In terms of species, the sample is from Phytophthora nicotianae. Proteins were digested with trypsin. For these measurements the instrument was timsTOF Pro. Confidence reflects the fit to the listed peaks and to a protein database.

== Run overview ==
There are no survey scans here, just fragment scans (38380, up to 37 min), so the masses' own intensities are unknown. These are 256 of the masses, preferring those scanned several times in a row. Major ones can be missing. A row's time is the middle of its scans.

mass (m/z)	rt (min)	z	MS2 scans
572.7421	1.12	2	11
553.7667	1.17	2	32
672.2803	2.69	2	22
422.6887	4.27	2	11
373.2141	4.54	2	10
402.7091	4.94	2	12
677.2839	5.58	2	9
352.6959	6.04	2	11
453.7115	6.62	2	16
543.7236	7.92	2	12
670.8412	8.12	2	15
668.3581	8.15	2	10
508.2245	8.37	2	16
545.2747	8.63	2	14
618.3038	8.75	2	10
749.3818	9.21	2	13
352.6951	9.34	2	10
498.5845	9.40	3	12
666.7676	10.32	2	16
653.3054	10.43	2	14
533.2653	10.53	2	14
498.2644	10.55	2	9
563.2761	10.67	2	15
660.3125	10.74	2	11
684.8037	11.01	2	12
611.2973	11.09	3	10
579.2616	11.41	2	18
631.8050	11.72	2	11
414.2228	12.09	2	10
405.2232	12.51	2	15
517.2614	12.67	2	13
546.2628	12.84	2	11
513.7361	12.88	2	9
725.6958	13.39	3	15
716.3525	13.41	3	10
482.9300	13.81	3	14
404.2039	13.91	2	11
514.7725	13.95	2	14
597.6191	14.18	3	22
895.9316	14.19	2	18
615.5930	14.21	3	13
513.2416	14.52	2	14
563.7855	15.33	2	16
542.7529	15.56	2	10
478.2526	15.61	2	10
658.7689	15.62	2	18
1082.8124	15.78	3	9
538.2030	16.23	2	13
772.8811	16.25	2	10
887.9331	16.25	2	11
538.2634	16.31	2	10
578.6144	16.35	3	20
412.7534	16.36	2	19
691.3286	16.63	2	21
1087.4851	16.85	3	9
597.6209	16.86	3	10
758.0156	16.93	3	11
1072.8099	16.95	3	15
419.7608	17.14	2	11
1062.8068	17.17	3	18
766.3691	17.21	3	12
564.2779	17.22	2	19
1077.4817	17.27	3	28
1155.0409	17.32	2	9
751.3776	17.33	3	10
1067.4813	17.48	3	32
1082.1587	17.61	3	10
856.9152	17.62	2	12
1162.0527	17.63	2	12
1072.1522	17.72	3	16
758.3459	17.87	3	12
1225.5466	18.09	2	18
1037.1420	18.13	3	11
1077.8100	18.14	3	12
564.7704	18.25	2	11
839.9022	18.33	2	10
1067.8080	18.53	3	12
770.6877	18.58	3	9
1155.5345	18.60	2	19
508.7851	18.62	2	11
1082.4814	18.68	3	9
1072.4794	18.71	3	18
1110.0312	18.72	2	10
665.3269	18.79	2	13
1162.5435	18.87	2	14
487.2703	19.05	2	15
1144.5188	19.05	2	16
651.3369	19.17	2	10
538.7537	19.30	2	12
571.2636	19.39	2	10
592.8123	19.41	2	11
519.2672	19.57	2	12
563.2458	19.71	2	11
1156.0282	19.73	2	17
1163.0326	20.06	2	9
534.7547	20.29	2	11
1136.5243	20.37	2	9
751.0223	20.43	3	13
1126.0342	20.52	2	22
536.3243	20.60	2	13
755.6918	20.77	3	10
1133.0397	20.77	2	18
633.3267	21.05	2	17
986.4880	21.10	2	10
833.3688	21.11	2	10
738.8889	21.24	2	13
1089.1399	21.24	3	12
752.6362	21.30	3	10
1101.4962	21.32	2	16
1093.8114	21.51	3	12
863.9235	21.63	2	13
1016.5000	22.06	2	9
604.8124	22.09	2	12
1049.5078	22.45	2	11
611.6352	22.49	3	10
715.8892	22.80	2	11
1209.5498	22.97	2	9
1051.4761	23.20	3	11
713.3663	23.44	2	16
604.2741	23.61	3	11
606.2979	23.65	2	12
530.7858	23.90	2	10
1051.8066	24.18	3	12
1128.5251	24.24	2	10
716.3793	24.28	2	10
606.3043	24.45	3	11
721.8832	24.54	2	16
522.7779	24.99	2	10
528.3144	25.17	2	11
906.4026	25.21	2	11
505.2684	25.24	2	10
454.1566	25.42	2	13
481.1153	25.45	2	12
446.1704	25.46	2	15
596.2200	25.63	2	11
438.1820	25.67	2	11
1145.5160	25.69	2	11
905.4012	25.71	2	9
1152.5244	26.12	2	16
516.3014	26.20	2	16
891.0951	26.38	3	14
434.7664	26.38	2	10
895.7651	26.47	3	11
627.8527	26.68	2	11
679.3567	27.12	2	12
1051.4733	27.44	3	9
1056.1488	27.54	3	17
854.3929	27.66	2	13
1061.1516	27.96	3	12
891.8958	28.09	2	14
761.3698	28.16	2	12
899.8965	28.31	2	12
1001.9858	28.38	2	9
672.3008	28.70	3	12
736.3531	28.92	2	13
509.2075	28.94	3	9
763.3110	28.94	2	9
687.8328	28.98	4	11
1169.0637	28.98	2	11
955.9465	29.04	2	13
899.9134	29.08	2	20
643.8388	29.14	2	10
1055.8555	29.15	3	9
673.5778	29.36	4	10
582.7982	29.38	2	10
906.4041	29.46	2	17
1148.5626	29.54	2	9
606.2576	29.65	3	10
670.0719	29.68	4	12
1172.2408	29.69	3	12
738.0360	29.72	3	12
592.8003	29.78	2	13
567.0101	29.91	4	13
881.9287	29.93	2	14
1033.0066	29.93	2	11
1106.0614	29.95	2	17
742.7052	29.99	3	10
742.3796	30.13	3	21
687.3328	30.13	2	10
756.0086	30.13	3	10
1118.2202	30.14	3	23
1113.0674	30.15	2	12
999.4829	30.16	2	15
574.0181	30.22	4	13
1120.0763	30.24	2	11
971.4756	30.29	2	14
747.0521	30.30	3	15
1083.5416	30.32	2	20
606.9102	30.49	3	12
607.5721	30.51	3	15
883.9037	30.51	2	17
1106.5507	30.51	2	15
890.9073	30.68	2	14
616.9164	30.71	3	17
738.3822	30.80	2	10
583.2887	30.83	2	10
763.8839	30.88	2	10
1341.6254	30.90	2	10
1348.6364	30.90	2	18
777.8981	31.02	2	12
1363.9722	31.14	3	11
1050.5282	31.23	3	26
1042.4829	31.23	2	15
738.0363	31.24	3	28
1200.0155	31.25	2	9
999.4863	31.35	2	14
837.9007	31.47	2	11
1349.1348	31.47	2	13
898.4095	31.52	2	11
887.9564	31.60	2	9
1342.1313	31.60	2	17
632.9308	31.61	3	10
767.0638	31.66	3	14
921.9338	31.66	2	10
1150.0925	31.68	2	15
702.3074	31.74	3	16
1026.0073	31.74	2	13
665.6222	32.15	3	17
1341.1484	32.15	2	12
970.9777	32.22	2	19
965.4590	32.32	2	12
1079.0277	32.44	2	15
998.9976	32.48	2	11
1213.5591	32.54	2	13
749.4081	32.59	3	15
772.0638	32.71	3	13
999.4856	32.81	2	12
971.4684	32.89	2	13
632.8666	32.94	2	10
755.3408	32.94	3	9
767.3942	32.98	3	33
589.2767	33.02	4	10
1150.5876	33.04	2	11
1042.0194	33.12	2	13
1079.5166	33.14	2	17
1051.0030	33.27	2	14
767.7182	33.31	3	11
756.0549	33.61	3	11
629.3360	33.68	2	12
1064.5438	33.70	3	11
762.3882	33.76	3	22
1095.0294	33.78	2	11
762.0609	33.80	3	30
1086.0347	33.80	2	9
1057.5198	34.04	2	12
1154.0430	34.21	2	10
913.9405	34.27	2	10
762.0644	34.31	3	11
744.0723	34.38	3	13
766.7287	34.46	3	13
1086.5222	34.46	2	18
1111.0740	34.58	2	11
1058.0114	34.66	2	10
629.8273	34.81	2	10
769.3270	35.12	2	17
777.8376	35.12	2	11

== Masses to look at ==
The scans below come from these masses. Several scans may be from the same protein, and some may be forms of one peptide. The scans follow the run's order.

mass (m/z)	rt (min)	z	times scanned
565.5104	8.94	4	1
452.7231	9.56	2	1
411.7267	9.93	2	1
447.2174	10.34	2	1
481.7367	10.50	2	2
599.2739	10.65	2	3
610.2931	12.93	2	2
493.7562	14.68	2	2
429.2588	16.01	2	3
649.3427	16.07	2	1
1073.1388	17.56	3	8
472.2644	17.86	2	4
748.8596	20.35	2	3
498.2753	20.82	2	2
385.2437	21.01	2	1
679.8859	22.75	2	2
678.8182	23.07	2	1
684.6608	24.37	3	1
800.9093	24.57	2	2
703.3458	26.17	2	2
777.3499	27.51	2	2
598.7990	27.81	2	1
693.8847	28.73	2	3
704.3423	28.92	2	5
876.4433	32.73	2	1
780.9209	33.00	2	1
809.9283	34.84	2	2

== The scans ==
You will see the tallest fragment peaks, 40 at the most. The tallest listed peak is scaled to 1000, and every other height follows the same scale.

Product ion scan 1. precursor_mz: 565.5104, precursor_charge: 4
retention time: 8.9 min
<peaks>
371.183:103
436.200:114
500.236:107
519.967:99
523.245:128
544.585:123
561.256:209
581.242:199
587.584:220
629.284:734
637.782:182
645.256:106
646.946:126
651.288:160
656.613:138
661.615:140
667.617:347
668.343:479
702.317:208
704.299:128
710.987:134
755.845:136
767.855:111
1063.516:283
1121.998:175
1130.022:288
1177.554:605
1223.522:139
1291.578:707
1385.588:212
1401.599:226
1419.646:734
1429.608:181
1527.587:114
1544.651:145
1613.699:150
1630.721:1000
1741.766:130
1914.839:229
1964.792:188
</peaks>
Proposed sequence: LQEEEPNQNNEEHHQLDR
Est. probability: 0.90
Not ruled out: nothing close
Protein: 1,3-beta-glucan synthase (L915_13679, W2GER1)
Annotation:
- 1630.721: y13
- 629.284: b5
- 1419.646: y11
- 1291.578: y10
- 1177.554: y9
- 668.343: y5
- 1401.599: y11-H2O
- 561.256: prec-NH3(4+)
- 637.782: y10-NH3(2+)
- 1613.699: y13-NH3
- 1741.766: y14-H2O
- 523.245: y8-H2O(2+)
- 500.236: b4

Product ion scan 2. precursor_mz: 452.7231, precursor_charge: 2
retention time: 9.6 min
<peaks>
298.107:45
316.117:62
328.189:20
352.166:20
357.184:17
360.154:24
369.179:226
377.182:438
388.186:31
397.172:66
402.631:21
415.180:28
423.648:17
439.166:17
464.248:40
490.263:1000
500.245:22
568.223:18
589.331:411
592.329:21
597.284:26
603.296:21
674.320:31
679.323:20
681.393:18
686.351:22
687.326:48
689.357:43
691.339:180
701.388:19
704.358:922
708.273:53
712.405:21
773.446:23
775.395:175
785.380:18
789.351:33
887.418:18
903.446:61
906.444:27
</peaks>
Proposed sequence: EADVISDR
Est. probability: 0.95
Not ruled out: nothing close
Protein: 1,3-beta-glucan synthase (L915_13679, W2GER1)
Annotation:
- 490.263: y4
- 704.358: y6
- 377.182: y3
- 589.331: y5
- 775.395: y7
- 397.172: b4-H2O
- 316.117: b3
- 687.326: y6-NH3
- 298.107: b3-H2O
- 415.180: b4
- 597.284: b6-H2O
- 360.154: y3-NH3
- 686.351: y6-H2O
- 328.189: DVI internal

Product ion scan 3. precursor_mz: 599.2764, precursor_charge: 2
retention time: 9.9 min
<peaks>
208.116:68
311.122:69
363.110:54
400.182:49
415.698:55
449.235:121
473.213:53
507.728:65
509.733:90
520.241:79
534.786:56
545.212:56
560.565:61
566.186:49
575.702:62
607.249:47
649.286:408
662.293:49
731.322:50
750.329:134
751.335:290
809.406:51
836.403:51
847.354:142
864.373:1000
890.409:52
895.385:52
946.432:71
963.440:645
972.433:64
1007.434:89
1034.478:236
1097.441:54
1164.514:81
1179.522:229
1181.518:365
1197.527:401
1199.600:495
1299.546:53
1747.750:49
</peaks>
Proposed sequence: YAVNTETDER
Est. probability: 0.99
Not ruled out: nothing close
Protein: non-specific serine/threonine protein kinase (AM588_10007629, A0A0W8D991)
Annotation:
- 864.373: y7
- 963.440: y8
- 649.286: y5
- 1034.478: y9
- 847.354: y7-NH3
- 750.329: y6
- 520.241: y4

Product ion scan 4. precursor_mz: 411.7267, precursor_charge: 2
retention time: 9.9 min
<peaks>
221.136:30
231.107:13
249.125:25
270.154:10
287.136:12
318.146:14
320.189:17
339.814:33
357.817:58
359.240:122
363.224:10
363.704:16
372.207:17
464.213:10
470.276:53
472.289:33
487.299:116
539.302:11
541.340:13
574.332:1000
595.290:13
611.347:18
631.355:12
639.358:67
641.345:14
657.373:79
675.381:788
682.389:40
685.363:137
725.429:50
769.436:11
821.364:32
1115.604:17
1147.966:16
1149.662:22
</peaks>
Proposed sequence: FTSQALR
Est. probability: 0.98
Not ruled out: nothing close
Protein: 1,3-beta-glucan synthase (L915_13679, W2GER1)
Annotation:
- 574.332: y5
- 675.381: y6
- 359.240: y3
- 487.299: y4
- 657.373: y6-H2O
- 470.276: y4-NH3
- 249.125: b2
- 318.146: b3-H2O
- 287.136: SQA internal
- 464.213: b4

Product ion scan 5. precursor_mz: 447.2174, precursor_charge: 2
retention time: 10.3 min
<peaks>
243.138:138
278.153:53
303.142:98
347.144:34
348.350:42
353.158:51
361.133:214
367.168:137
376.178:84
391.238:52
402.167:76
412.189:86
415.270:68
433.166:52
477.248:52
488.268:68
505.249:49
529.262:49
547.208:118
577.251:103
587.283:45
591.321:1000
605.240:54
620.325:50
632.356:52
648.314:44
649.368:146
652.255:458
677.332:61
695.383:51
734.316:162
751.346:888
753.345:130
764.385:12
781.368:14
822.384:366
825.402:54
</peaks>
Proposed sequence: AAC(cam)AELMK
Est. probability: 0.85
Not ruled out: none of these (confidence 0.15)
Protein: 1,3-beta-glucan synthase (L915_13679, W2GER1)
Annotation:
- 591.321: y5
- 751.346: y6
- 822.384: y7
- 734.316: y6-NH3
- 367.168: y6-H2O(2+)
- 376.178: y6(2+)
- 278.153: y2
- 391.238: y3

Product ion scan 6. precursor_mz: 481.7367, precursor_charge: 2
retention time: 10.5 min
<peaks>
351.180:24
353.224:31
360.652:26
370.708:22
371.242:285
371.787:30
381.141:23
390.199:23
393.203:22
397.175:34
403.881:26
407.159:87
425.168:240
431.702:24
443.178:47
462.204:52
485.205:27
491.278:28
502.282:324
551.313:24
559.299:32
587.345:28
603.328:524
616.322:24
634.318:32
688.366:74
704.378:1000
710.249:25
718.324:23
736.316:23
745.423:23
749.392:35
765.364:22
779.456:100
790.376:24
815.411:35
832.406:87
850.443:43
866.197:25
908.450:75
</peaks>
Proposed sequence: EETTMPVR
Est. probability: 0.99
Not ruled out: nothing close
Protein: 1,3-beta-glucan synthase (L915_13679, W2GER1)
Annotation:
- 704.378: y6
- 603.328: y5
- 502.282: y4
- 371.242: y3
- 443.178: b4-H2O
- 815.411: y7-H2O

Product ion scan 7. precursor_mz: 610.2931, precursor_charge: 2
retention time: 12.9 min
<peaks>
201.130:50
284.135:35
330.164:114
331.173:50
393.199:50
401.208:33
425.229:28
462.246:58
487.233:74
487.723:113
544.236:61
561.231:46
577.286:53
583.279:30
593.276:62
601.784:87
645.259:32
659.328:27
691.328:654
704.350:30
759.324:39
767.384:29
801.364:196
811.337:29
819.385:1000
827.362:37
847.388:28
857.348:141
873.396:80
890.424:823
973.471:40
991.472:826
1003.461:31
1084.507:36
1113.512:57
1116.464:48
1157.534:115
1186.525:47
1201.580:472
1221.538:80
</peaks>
Proposed sequence: DLTAQNDDSIK
Est. probability: 0.99
Not ruled out: nothing close
Protein: 1,3-beta-glucan synthase (L915_13679, W2GER1)
Annotation:
- 819.385: y7
- 991.472: y9
- 890.424: y8
- 691.328: y6
- 330.164: b3
- 487.723: y9-NH3(2+)
- 601.784: prec-NH3(2+)
- 873.396: y8-NH3
- 487.233: y9-H2O(2+)
- 577.286: y5
- 973.471: y9-H2O
- 401.208: b4

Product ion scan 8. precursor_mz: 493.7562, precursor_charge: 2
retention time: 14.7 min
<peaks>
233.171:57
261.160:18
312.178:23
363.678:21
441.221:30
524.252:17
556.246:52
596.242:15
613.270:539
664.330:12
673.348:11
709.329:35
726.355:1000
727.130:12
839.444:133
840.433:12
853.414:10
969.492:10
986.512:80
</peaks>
Proposed sequence: FLLGDEHR
Est. probability: 0.99
Not ruled out: nothing close
Protein: 1,3-beta-glucan synthase (L915_13679, W2GER1)
Annotation:
- 726.355: y6
- 613.270: y5
- 839.444: y7
- 986.512: prec
- 556.246: y4
- 709.329: y6-NH3
- 441.221: y3
- 312.178: y2
- 363.678: y6(2+)
- 261.160: b2
- 596.242: y5-NH3

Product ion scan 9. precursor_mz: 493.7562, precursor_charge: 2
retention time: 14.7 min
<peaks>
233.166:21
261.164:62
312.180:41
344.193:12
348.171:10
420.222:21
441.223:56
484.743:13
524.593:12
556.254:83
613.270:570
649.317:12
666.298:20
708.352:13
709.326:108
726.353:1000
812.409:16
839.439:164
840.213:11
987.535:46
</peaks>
The same precursor as scan 8 and at about the same time. Recurring here: scan 8's b2, y2, y3, y4, y5, y6 and y7.
Proposed sequence: FLLGDEHR
Est. probability: 0.99
Not ruled out: nothing close
Protein: 1,3-beta-glucan synthase (L915_13679, W2GER1)
Annotation:
- 726.353: y6
- 613.270: y5
- 839.439: y7
- 709.326: y6-NH3
- 556.254: y4
- 261.164: b2
- 441.223: y3
- 312.180: y2
- 233.166: a2
- 420.222: y7(2+)
- 812.409: b7
- 484.743: prec-H2O(2+)
- 708.352: y6-H2O

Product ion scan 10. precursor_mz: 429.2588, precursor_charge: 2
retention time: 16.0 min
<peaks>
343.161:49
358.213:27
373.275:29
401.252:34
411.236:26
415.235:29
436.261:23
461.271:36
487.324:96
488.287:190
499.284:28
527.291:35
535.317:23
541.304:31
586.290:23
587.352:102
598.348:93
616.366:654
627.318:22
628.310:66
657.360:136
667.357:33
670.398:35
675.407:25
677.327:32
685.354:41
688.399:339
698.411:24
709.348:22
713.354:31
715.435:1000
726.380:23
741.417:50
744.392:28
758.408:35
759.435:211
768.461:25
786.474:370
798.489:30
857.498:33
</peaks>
Proposed sequence: AAVENIIK
Est. probability: 0.99
Not ruled out: nothing close
Protein: 1,3-beta-glucan synthase (L915_13679, W2GER1)
Annotation:
- 715.435: y6
- 616.366: y5
- 786.474: y7
- 487.324: y4
- 343.161: VEN internal
- 768.461: y7-H2O
- 698.411: y6-NH3

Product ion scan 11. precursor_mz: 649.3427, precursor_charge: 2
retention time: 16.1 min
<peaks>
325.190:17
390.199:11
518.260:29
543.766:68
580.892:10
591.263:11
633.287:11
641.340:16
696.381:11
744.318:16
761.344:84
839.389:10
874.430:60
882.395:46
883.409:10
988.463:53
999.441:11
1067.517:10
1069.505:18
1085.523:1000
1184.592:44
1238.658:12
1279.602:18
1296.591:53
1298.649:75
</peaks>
Proposed sequence: IVPNIQDGAADGK
Est. probability: 0.99
Not ruled out: nothing close
Protein: 1,3-beta-glucan synthase (L915_13679, W2GER1)
Annotation:
- 1085.523: y11
- 761.344: y8
- 874.430: y9
- 988.463: y10
- 1184.592: y12
- 518.260: y6
- 325.190: PNI internal
- 744.318: y8-NH3
- 390.199: y4
- 633.287: y7
- 1067.517: y11-H2O

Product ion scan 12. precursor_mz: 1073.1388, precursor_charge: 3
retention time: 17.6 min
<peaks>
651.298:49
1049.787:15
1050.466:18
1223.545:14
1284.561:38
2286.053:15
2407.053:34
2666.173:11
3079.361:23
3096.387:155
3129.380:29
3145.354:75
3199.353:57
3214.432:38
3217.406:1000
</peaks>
Proposed sequence: no confident match

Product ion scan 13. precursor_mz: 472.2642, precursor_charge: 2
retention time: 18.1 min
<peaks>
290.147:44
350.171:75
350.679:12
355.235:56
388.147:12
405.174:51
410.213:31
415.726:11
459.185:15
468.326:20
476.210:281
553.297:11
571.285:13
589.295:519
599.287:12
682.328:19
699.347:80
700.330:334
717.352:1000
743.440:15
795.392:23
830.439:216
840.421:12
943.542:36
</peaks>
Proposed sequence: LLQIADDR
Est. probability: 0.99
Not ruled out: nothing close
Protein: Elongation factor 3 (AM587_10012948, A0A0W8BZ69)
Annotation:
- 717.352: y6
- 589.295: y5
- 700.330: y6-NH3
- 476.210: y4
- 830.439: y7
- 699.347: y6-H2O
- 355.235: b3
- 405.174: y3
- 290.147: y2
- 459.185: y4-NH3
- 571.285: y5-H2O
- 388.147: y3-NH3
- 415.726: y7(2+)

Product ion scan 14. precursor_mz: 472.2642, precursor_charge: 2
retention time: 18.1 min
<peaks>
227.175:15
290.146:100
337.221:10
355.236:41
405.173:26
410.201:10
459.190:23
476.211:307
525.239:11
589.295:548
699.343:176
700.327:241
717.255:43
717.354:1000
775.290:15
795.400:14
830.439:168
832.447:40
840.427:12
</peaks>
The same precursor as scan 13 and at about the same time. The peaks in common include scan 13's b3, y2, y3, y4, y5, y6 and y7.
Proposed sequence: LLQIADDR
Est. probability: 0.99
Not ruled out: nothing close
Protein: Elongation factor 3 (AM587_10012948, A0A0W8BZ69)
Annotation:
- 717.354: y6
- 589.295: y5
- 476.211: y4
- 700.327: y6-NH3
- 699.343: y6-H2O
- 830.439: y7
- 290.146: y2
- 355.236: b3
- 405.173: y3
- 227.175: b2
- 337.221: b3-H2O

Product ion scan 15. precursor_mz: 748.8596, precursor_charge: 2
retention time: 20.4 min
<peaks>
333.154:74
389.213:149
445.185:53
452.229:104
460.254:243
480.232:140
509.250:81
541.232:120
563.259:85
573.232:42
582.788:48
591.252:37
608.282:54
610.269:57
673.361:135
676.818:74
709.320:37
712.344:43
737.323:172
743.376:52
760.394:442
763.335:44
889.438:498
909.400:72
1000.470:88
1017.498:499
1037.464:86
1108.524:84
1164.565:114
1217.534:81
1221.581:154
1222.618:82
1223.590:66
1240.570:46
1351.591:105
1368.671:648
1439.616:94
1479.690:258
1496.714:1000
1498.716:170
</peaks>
Proposed sequence: GAFGFQESNVANQK
Est. probability: 0.99
Not ruled out: nothing close
Protein: 1,3-beta-glucan synthase (L915_13679, W2GER1)
Annotation:
- 1496.714: prec
- 1368.671: y12
- 1017.498: y9
- 889.438: y8
- 760.394: y7
- 460.254: y4
- 737.323: b7
- 1221.581: y11
- 389.213: y3
- 480.232: b5
- 673.361: y6
- 1164.565: y10
- 452.229: a5
- 1000.470: y9-NH3
- 1037.464: b10
- 1108.524: b11
- 509.250: y9(2+)
- 333.154: b4
- 608.282: b6
- 743.376: y7-NH3
- 582.788: y10(2+)
- 591.252: b6-NH3

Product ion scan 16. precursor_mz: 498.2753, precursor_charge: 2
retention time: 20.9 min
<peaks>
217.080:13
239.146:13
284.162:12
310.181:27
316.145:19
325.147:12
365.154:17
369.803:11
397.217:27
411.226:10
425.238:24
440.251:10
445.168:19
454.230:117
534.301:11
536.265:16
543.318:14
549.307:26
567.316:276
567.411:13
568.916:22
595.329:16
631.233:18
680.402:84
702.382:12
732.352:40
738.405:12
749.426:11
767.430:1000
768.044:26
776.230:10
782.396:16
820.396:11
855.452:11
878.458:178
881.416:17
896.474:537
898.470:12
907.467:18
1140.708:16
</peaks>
Proposed sequence: VESILGSYK
Est. probability: 0.99
Not ruled out: nothing close
Protein: 1,3-beta-glucan synthase (L915_13679, W2GER1)
Annotation:
- 767.430: y7
- 896.474: y8
- 567.316: y5
- 878.458: y8-H2O
- 454.230: y4
- 680.402: y6
- 310.181: y2
- 549.307: y5-H2O
- 316.145: b3
- 284.162: y5(2+)
- 749.426: y7-H2O
- 411.226: b4-H2O

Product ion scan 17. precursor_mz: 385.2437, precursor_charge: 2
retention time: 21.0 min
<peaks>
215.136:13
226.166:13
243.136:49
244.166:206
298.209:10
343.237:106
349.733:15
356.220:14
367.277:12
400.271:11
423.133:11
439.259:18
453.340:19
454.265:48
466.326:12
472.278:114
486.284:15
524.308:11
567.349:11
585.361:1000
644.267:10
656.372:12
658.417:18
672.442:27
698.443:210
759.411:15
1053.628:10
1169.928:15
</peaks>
Proposed sequence: ALLEVPK
Est. probability: 0.99
Not ruled out: nothing close
Protein: 1,3-beta-glucan synthase (L915_13679, W2GER1)
Annotation:
- 585.361: y5
- 698.443: y6
- 244.166: y2
- 472.278: y4
- 343.237: y3
- 243.136: LE internal
- 454.265: y4-H2O
- 439.259: LEVP internal
- 356.220: LLE internal
- 567.349: y5-H2O
- 298.209: b3

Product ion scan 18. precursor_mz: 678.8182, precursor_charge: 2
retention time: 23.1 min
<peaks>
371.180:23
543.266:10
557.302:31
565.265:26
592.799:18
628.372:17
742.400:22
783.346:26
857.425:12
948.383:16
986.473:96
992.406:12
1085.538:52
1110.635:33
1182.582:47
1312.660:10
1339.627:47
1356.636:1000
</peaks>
Proposed sequence: C(pam)PVEDNAWVPR
Est. probability: 0.90
Not ruled out: nothing close
Protein: Elongation factor 3 (AM587_10012948, A0A0W8BZ69)
Annotation:
- 1356.636: prec
- 986.473: y8
- 1085.538: y9
- 1182.582: y10
- 371.180: b3
- 742.400: y6
- 857.425: y7
- 543.266: y9(2+)

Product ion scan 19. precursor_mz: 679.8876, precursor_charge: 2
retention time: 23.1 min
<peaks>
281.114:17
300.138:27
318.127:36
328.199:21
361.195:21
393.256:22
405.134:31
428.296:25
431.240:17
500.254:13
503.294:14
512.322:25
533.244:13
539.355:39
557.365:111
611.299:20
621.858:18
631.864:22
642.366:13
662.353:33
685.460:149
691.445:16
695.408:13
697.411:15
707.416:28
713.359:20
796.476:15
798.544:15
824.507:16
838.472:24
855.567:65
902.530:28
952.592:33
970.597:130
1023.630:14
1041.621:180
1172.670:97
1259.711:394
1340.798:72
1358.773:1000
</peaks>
Proposed sequence: VSMADGIKPLTVK
Est. probability: 0.99
Not ruled out: nothing close
Protein: 1,3-beta-glucan synthase (L915_13679, W2GER1)
Annotation:
- 1358.773: prec
- 1259.711: y12
- 1041.621: y10
- 685.460: y6
- 970.597: y9
- 557.365: y5
- 1172.670: y11
- 855.567: y8
- 539.355: y5-H2O
- 300.138: b3-H2O
- 798.544: y7

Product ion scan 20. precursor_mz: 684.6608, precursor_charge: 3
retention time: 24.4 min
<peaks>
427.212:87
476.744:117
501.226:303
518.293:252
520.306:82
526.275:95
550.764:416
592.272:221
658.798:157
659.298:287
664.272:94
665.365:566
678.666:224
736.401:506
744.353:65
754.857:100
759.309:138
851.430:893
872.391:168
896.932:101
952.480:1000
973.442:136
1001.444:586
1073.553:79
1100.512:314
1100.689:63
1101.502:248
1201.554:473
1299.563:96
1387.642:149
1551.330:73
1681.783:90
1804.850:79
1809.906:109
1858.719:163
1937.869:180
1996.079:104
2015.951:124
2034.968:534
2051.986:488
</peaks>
Proposed sequence: IEQKDEEEVTDAFGNVTK
Est. probability: 0.99
Not ruled out: nothing close
Protein: Elongation factor 3 (AM587_10012948, A0A0W8BZ69)
Annotation:
- 952.480: y9
- 851.430: y8
- 1001.444: b8
- 665.365: y6
- 736.401: y7
- 2051.986: prec
- 1201.554: b10
- 550.764: b9(2+)
- 1100.512: b9
- 501.226: b8(2+)
- 518.293: y5
- 678.666: prec-H2O(3+)
- 592.272: b10-H2O(2+)
- 872.391: b7
- 658.798: b11(2+)
- 1387.642: b12
- 476.744: y9(2+)
- 896.932: y16-NH3(2+)
- 1299.563: b11-NH3
- 526.275: y10(2+)
- 1681.783: y15
- 1804.850: b16

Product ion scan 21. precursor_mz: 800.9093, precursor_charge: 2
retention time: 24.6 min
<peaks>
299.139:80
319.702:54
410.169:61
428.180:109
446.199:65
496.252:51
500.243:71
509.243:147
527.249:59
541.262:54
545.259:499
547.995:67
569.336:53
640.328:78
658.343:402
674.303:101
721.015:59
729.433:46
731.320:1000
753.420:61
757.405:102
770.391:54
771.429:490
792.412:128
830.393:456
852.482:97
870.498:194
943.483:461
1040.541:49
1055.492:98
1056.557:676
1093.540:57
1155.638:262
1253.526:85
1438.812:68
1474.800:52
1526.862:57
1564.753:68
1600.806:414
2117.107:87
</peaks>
Proposed sequence: unassigned

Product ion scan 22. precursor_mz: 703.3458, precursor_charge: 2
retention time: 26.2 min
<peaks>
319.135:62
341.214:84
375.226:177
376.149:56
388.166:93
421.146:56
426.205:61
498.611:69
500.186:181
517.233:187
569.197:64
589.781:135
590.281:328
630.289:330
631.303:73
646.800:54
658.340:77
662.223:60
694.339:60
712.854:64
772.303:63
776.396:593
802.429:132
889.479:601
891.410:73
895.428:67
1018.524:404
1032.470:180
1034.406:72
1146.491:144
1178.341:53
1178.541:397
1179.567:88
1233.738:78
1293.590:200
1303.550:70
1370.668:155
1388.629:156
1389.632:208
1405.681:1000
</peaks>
Proposed sequence: LNC(cam)EIC(cam)QLDIK
Est. probability: 0.99
Not ruled out: nothing close
Protein: 1,3-beta-glucan synthase (L915_13679, W2GER1)
Annotation:
- 1405.681: prec
- 889.479: y7
- 776.396: y6
- 1018.524: y8
- 1178.541: y9
- 630.289: b5
- 500.186: b4-NH3
- 375.226: y3
- 1146.491: b9
- 589.781: y9(2+)
- 388.166: b3
- 772.303: b6-H2O
- 694.339: prec-H2O(2+)
- 646.800: y10(2+)

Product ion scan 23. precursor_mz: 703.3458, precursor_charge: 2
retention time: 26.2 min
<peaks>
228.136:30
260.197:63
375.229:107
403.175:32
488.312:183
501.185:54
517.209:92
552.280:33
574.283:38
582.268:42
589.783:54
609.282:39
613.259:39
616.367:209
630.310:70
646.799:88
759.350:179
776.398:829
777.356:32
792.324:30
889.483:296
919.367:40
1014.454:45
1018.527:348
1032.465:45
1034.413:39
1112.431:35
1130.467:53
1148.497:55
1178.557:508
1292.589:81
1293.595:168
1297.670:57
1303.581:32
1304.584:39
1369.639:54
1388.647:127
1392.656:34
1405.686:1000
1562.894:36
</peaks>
Same precursor as scan 22 and at about the same time. The peaks in common include scan 22's y3, y6, y7, y8, y9, y9(2+) and y10(2+).
Proposed sequence: LNC(cam)EIC(cam)QLDIK
Est. probability: 0.99
Not ruled out: nothing close
Protein: 1,3-beta-glucan synthase (L915_13679, W2GER1)
Annotation:
- 1405.686: prec
- 776.398: y6
- 1178.557: y9
- 1018.527: y8
- 889.483: y7
- 616.367: y5
- 488.312: y4
- 375.229: y3
- 517.209: b4
- 646.799: y10(2+)
- 1292.589: y10
- 260.197: y2
- 589.783: y9(2+)
- 228.136: b2

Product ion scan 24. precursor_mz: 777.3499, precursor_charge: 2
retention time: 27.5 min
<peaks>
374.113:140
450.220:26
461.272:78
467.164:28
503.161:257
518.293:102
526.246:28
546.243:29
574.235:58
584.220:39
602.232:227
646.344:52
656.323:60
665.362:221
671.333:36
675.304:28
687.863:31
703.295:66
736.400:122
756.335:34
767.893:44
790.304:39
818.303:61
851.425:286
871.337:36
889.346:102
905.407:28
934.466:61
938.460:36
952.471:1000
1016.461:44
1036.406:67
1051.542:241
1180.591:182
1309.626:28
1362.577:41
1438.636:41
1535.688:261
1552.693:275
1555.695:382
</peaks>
Against scan 20, the neutral mass is about 498.28 Da lighter. The peaks in common include scan 20's y5, y6, y7, y8 and y9. Shifted by that mass: scan 20's b8 to 503.161 (b4 here), b9 to 602.232 (b5 here), b12 to 889.346 (b8 here).
Proposed sequence: DEEEVTDAFGNVTK
Est. probability: 0.99
Not ruled out: nothing close
Protein: Elongation factor 3 (AM587_10012948, A0A0W8BZ69)
Annotation:
- 952.471: y9
- 851.425: y8
- 503.161: b4
- 1051.542: y10
- 602.232: b5
- 665.362: y6
- 1180.591: y11
- 736.400: y7
- 889.346: b8
- 518.293: y5
- 461.272: y4
- 1036.406: b9
- 934.466: y9-H2O
- 818.303: b7
- 574.235: a5
- 790.304: a7
- 584.220: b5-H2O
- 871.337: b8-H2O
- 1309.626: y12

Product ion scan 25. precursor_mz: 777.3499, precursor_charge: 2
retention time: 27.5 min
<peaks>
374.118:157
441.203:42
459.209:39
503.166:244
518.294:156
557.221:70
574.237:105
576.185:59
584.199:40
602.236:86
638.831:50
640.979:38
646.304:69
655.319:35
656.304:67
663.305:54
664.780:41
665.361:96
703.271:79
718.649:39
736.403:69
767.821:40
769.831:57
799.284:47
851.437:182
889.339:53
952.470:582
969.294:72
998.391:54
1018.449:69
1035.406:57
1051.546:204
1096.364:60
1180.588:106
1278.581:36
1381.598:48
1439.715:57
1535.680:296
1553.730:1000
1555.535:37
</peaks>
Same precursor as scan 24 and at about the same time. The peaks in common include scan 24's b8, y5, y6, y7, y8, y9, y10 and y11.
Proposed sequence: DEEEVTDAFGNVTK
Est. probability: 0.99
Not ruled out: nothing close
Protein: Elongation factor 3 (AM587_10012948, A0A0W8BZ69)
Annotation:
- 952.470: y9
- 503.166: b4
- 1051.546: y10
- 851.437: y8
- 374.118: b3
- 518.294: y5
- 1180.588: y11
- 574.237: a5
- 665.361: y6
- 602.236: b5
- 703.271: b6
- 646.304: y12-H2O(2+)
- 736.403: y7
- 889.339: b8
- 459.209: EEVT internal
- 655.319: y12(2+)

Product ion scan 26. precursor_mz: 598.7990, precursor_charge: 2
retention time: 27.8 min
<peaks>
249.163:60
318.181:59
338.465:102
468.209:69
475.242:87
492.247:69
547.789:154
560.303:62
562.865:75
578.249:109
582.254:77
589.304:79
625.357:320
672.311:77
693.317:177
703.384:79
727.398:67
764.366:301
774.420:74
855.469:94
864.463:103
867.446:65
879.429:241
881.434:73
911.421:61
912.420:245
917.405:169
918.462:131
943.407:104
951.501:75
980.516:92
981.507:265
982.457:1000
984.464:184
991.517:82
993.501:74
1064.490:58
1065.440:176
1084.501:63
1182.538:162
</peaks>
Proposed sequence: TIAFAM(ox)AWNR
Est. probability: 0.90
Not ruled out: nothing close
Protein: 1,3-beta-glucan synthase (L915_13679, W2GER1)
Annotation:
- 982.457: y8
- 693.317: y5
- 918.462: y8-CH4SO
- 475.242: y3
- 911.421: y7

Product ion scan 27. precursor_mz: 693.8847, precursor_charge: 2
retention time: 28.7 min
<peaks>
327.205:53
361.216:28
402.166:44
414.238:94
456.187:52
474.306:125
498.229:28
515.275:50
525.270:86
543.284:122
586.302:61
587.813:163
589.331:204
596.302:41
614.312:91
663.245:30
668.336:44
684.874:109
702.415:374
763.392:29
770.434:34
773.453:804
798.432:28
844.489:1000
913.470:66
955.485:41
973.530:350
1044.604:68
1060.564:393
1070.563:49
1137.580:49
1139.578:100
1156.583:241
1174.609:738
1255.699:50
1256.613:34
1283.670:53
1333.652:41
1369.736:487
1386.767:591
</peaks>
Proposed sequence: LVNSEAALDIVSR
Est. probability: 0.99
Not ruled out: nothing close
Protein: 1,3-beta-glucan synthase (L915_13679, W2GER1)
Annotation:
- 844.489: y8
- 773.453: y7
- 1174.609: y11
- 1386.767: prec
- 1060.564: y10
- 702.415: y6
- 973.530: y9
- 1156.583: y11-H2O
- 589.331: y5
- 587.813: y11(2+)
- 474.306: y4
- 543.284: b5
- 684.874: prec-H2O(2+)
- 414.238: b4
- 614.312: b6
- 525.270: b5-H2O
- 913.470: b9
- 327.205: b3
- 668.336: b7-NH3
- 596.302: b6-H2O
- 361.216: y3
- 798.432: b8

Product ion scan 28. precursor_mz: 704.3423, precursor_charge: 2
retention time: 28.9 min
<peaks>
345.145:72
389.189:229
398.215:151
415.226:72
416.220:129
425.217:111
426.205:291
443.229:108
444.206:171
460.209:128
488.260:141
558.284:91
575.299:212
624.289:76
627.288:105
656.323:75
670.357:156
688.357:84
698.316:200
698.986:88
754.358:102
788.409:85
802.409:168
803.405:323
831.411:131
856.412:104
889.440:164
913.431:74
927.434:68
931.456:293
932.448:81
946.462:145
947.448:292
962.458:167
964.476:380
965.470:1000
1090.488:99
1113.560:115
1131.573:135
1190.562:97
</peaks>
Proposed sequence: not identified

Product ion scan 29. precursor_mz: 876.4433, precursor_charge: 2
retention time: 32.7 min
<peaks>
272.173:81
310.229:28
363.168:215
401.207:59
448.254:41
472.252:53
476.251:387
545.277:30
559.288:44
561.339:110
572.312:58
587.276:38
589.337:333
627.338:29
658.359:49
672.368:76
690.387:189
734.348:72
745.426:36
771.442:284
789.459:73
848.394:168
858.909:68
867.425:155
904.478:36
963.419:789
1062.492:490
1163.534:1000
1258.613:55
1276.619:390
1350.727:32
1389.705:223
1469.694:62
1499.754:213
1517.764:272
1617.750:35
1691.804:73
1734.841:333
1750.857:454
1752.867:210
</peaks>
Proposed sequence: AYQLLTVDNFDAEPR
Est. probability: 0.90
Not ruled out: nothing close
Protein: 1,3-beta-glucan synthase (L915_13679, W2GER1)
Annotation:
- 1163.534: y10
- 963.419: y8
- 1062.492: y9
- 1276.619: y11
- 476.251: b4
- 589.337: b5
- 771.442: b7-H2O
- 1517.764: y13
- 1389.705: y12
- 363.168: b3
- 1499.754: y13-H2O
- 690.387: b6
- 848.394: y7
- 867.425: prec-H2O(2+)
- 561.339: a5
- 272.173: y2
- 672.368: b6-H2O
- 789.459: b7
- 734.348: y6
- 572.312: b5-NH3
- 1258.613: y11-H2O
- 472.252: y4
- 448.254: a4
- 587.276: y5
- 904.478: b8

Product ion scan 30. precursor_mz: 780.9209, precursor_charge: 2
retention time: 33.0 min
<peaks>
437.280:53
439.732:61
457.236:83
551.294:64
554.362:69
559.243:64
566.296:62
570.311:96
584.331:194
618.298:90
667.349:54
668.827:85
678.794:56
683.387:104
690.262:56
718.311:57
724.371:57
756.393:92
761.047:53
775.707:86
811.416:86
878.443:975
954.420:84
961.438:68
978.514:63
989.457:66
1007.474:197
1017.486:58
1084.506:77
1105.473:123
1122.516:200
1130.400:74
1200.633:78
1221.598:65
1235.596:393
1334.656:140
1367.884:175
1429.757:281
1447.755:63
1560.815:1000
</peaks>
Proposed sequence: ILVLDEPTNYLDR
Est. probability: 0.99
Not ruled out: nothing close
Protein: Elongation factor 3 (AM587_10012948, A0A0W8BZ69)
Annotation:
- 878.443: y7
- 1235.596: y10
- 1429.757: y12-H2O
- 1122.516: y9
- 1007.474: y8
- 1334.656: y11
- 1105.473: y9-NH3
- 683.387: b6
- 618.298: y10(2+)
- 554.362: b5
- 989.457: y8-H2O
- 978.514: b9-NH3
- 1447.755: y12
- 566.296: y4
- 724.371: y12(2+)

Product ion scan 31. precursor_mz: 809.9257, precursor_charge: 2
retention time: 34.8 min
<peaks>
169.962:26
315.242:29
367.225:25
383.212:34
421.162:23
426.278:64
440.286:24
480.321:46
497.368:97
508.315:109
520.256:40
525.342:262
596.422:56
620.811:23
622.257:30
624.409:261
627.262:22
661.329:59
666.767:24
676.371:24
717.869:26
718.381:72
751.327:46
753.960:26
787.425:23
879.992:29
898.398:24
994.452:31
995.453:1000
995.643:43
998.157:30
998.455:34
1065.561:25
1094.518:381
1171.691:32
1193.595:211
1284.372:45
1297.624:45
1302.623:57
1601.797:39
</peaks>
Proposed sequence: ALLQVVPFTDC(cam)VEK
Est. probability: 0.99
Not ruled out: nothing close
Protein: 1,3-beta-glucan synthase (L915_13679, W2GER1)
Annotation:
- 995.453: y8
- 1094.518: y9
- 525.342: b5
- 624.409: b6
- 1193.595: y10
- 508.315: b5-NH3
- 426.278: b4
- 661.329: y11(2+)
- 751.327: y6
- 717.869: y12(2+)
- 898.398: y7
- 440.286: LQVV internal

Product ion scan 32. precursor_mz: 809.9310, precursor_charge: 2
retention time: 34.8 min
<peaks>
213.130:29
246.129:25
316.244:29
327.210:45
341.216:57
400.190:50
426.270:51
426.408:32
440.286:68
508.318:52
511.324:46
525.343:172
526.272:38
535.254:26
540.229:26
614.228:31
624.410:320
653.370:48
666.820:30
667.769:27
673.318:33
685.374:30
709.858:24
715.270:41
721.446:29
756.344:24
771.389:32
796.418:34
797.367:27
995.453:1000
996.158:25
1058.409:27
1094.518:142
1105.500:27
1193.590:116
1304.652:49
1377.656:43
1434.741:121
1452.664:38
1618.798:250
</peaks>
The same precursor as scan 31 and at about the same time. Recurring here: scan 31's b4, b5, b6, y8, y9 and y10.
Proposed sequence: ALLQVVPFTDC(cam)VEK
Est. probability: 0.90
Not ruled out: nothing close
Protein: 1,3-beta-glucan synthase (L915_13679, W2GER1)
Annotation:
- 995.453: y8
- 624.410: b6
- 525.343: b5
- 1094.518: y9
- 1434.741: y12
- 1193.590: y10
- 440.286: LQVV internal
- 508.318: b5-NH3
- 426.270: b4
- 535.254: y4

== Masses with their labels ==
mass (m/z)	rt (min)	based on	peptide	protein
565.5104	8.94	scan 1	LQEEEPNQNNEEHHQLDR	1,3-beta-glucan synthase (W2GER1)
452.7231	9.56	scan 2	EADVISDR	1,3-beta-glucan synthase (W2GER1)
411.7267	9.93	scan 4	FTSQALR	1,3-beta-glucan synthase (W2GER1)
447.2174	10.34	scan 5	AAC(cam)AELMK	1,3-beta-glucan synthase (W2GER1)
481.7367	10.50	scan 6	EETTMPVR	1,3-beta-glucan synthase (W2GER1)
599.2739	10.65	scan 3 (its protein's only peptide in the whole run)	YAVNTETDER	non-specific serine/threonine protein kinase (A0A0W8D991) (rests on one peptide)
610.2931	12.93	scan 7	DLTAQNDDSIK	1,3-beta-glucan synthase (W2GER1)
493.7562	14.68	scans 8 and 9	FLLGDEHR	1,3-beta-glucan synthase (W2GER1)
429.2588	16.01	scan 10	AAVENIIK	1,3-beta-glucan synthase (W2GER1)
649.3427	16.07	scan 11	IVPNIQDGAADGK	1,3-beta-glucan synthase (W2GER1)
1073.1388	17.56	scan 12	unknown	-
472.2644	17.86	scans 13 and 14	LLQIADDR	Elongation factor 3 (A0A0W8BZ69)
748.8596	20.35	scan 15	GAFGFQESNVANQK	1,3-beta-glucan synthase (W2GER1)
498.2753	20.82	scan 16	VESILGSYK	1,3-beta-glucan synthase (W2GER1)
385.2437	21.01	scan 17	ALLEVPK	1,3-beta-glucan synthase (W2GER1)
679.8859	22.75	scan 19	VSMADGIKPLTVK	1,3-beta-glucan synthase (W2GER1)
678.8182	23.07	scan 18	C(pam)PVEDNAWVPR	Elongation factor 3 (A0A0W8BZ69)
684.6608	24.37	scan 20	IEQKDEEEVTDAFGNVTK	Elongation factor 3 (A0A0W8BZ69)
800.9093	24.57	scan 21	unknown	-
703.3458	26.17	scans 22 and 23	LNC(cam)EIC(cam)QLDIK	1,3-beta-glucan synthase (W2GER1)
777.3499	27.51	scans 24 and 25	DEEEVTDAFGNVTK	Elongation factor 3 (A0A0W8BZ69)
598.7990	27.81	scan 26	TIAFAM(ox)AWNR	1,3-beta-glucan synthase (W2GER1)
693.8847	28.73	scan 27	LVNSEAALDIVSR	1,3-beta-glucan synthase (W2GER1)
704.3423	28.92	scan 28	unknown	-
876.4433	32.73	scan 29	AYQLLTVDNFDAEPR	1,3-beta-glucan synthase (W2GER1)
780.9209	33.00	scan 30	ILVLDEPTNYLDR	Elongation factor 3 (A0A0W8BZ69)
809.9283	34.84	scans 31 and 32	ALLQVVPFTDC(cam)VEK	1,3-beta-glucan synthase (W2GER1)

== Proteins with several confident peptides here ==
- Scans 1, 2, 4, 5, 6, 7, 8, 9, 10, 11, 15, 16, 17, 19, 22, 23, 26, 27, 29, 31 and 32: 18 peptides of 1,3-beta-glucan synthase (L915_13679, W2GER1). These scans cover residues 148-161, 173-190, 467-480, 529-536, 543-553, 753-765, 777-784, 789-801, 852-861, 868-875, 951-974, 1006-1020, 1088-1115 and 1163-1173 of its 2026 residues.
- Scans 13, 14, 18, 20, 24, 25 and 30: 5 peptides of Elongation factor 3 (AM587_10012948, A0A0W8BZ69). These scans cover residues 832-842, 853-860, 919-931 and 986-1003 of its 1038 residues.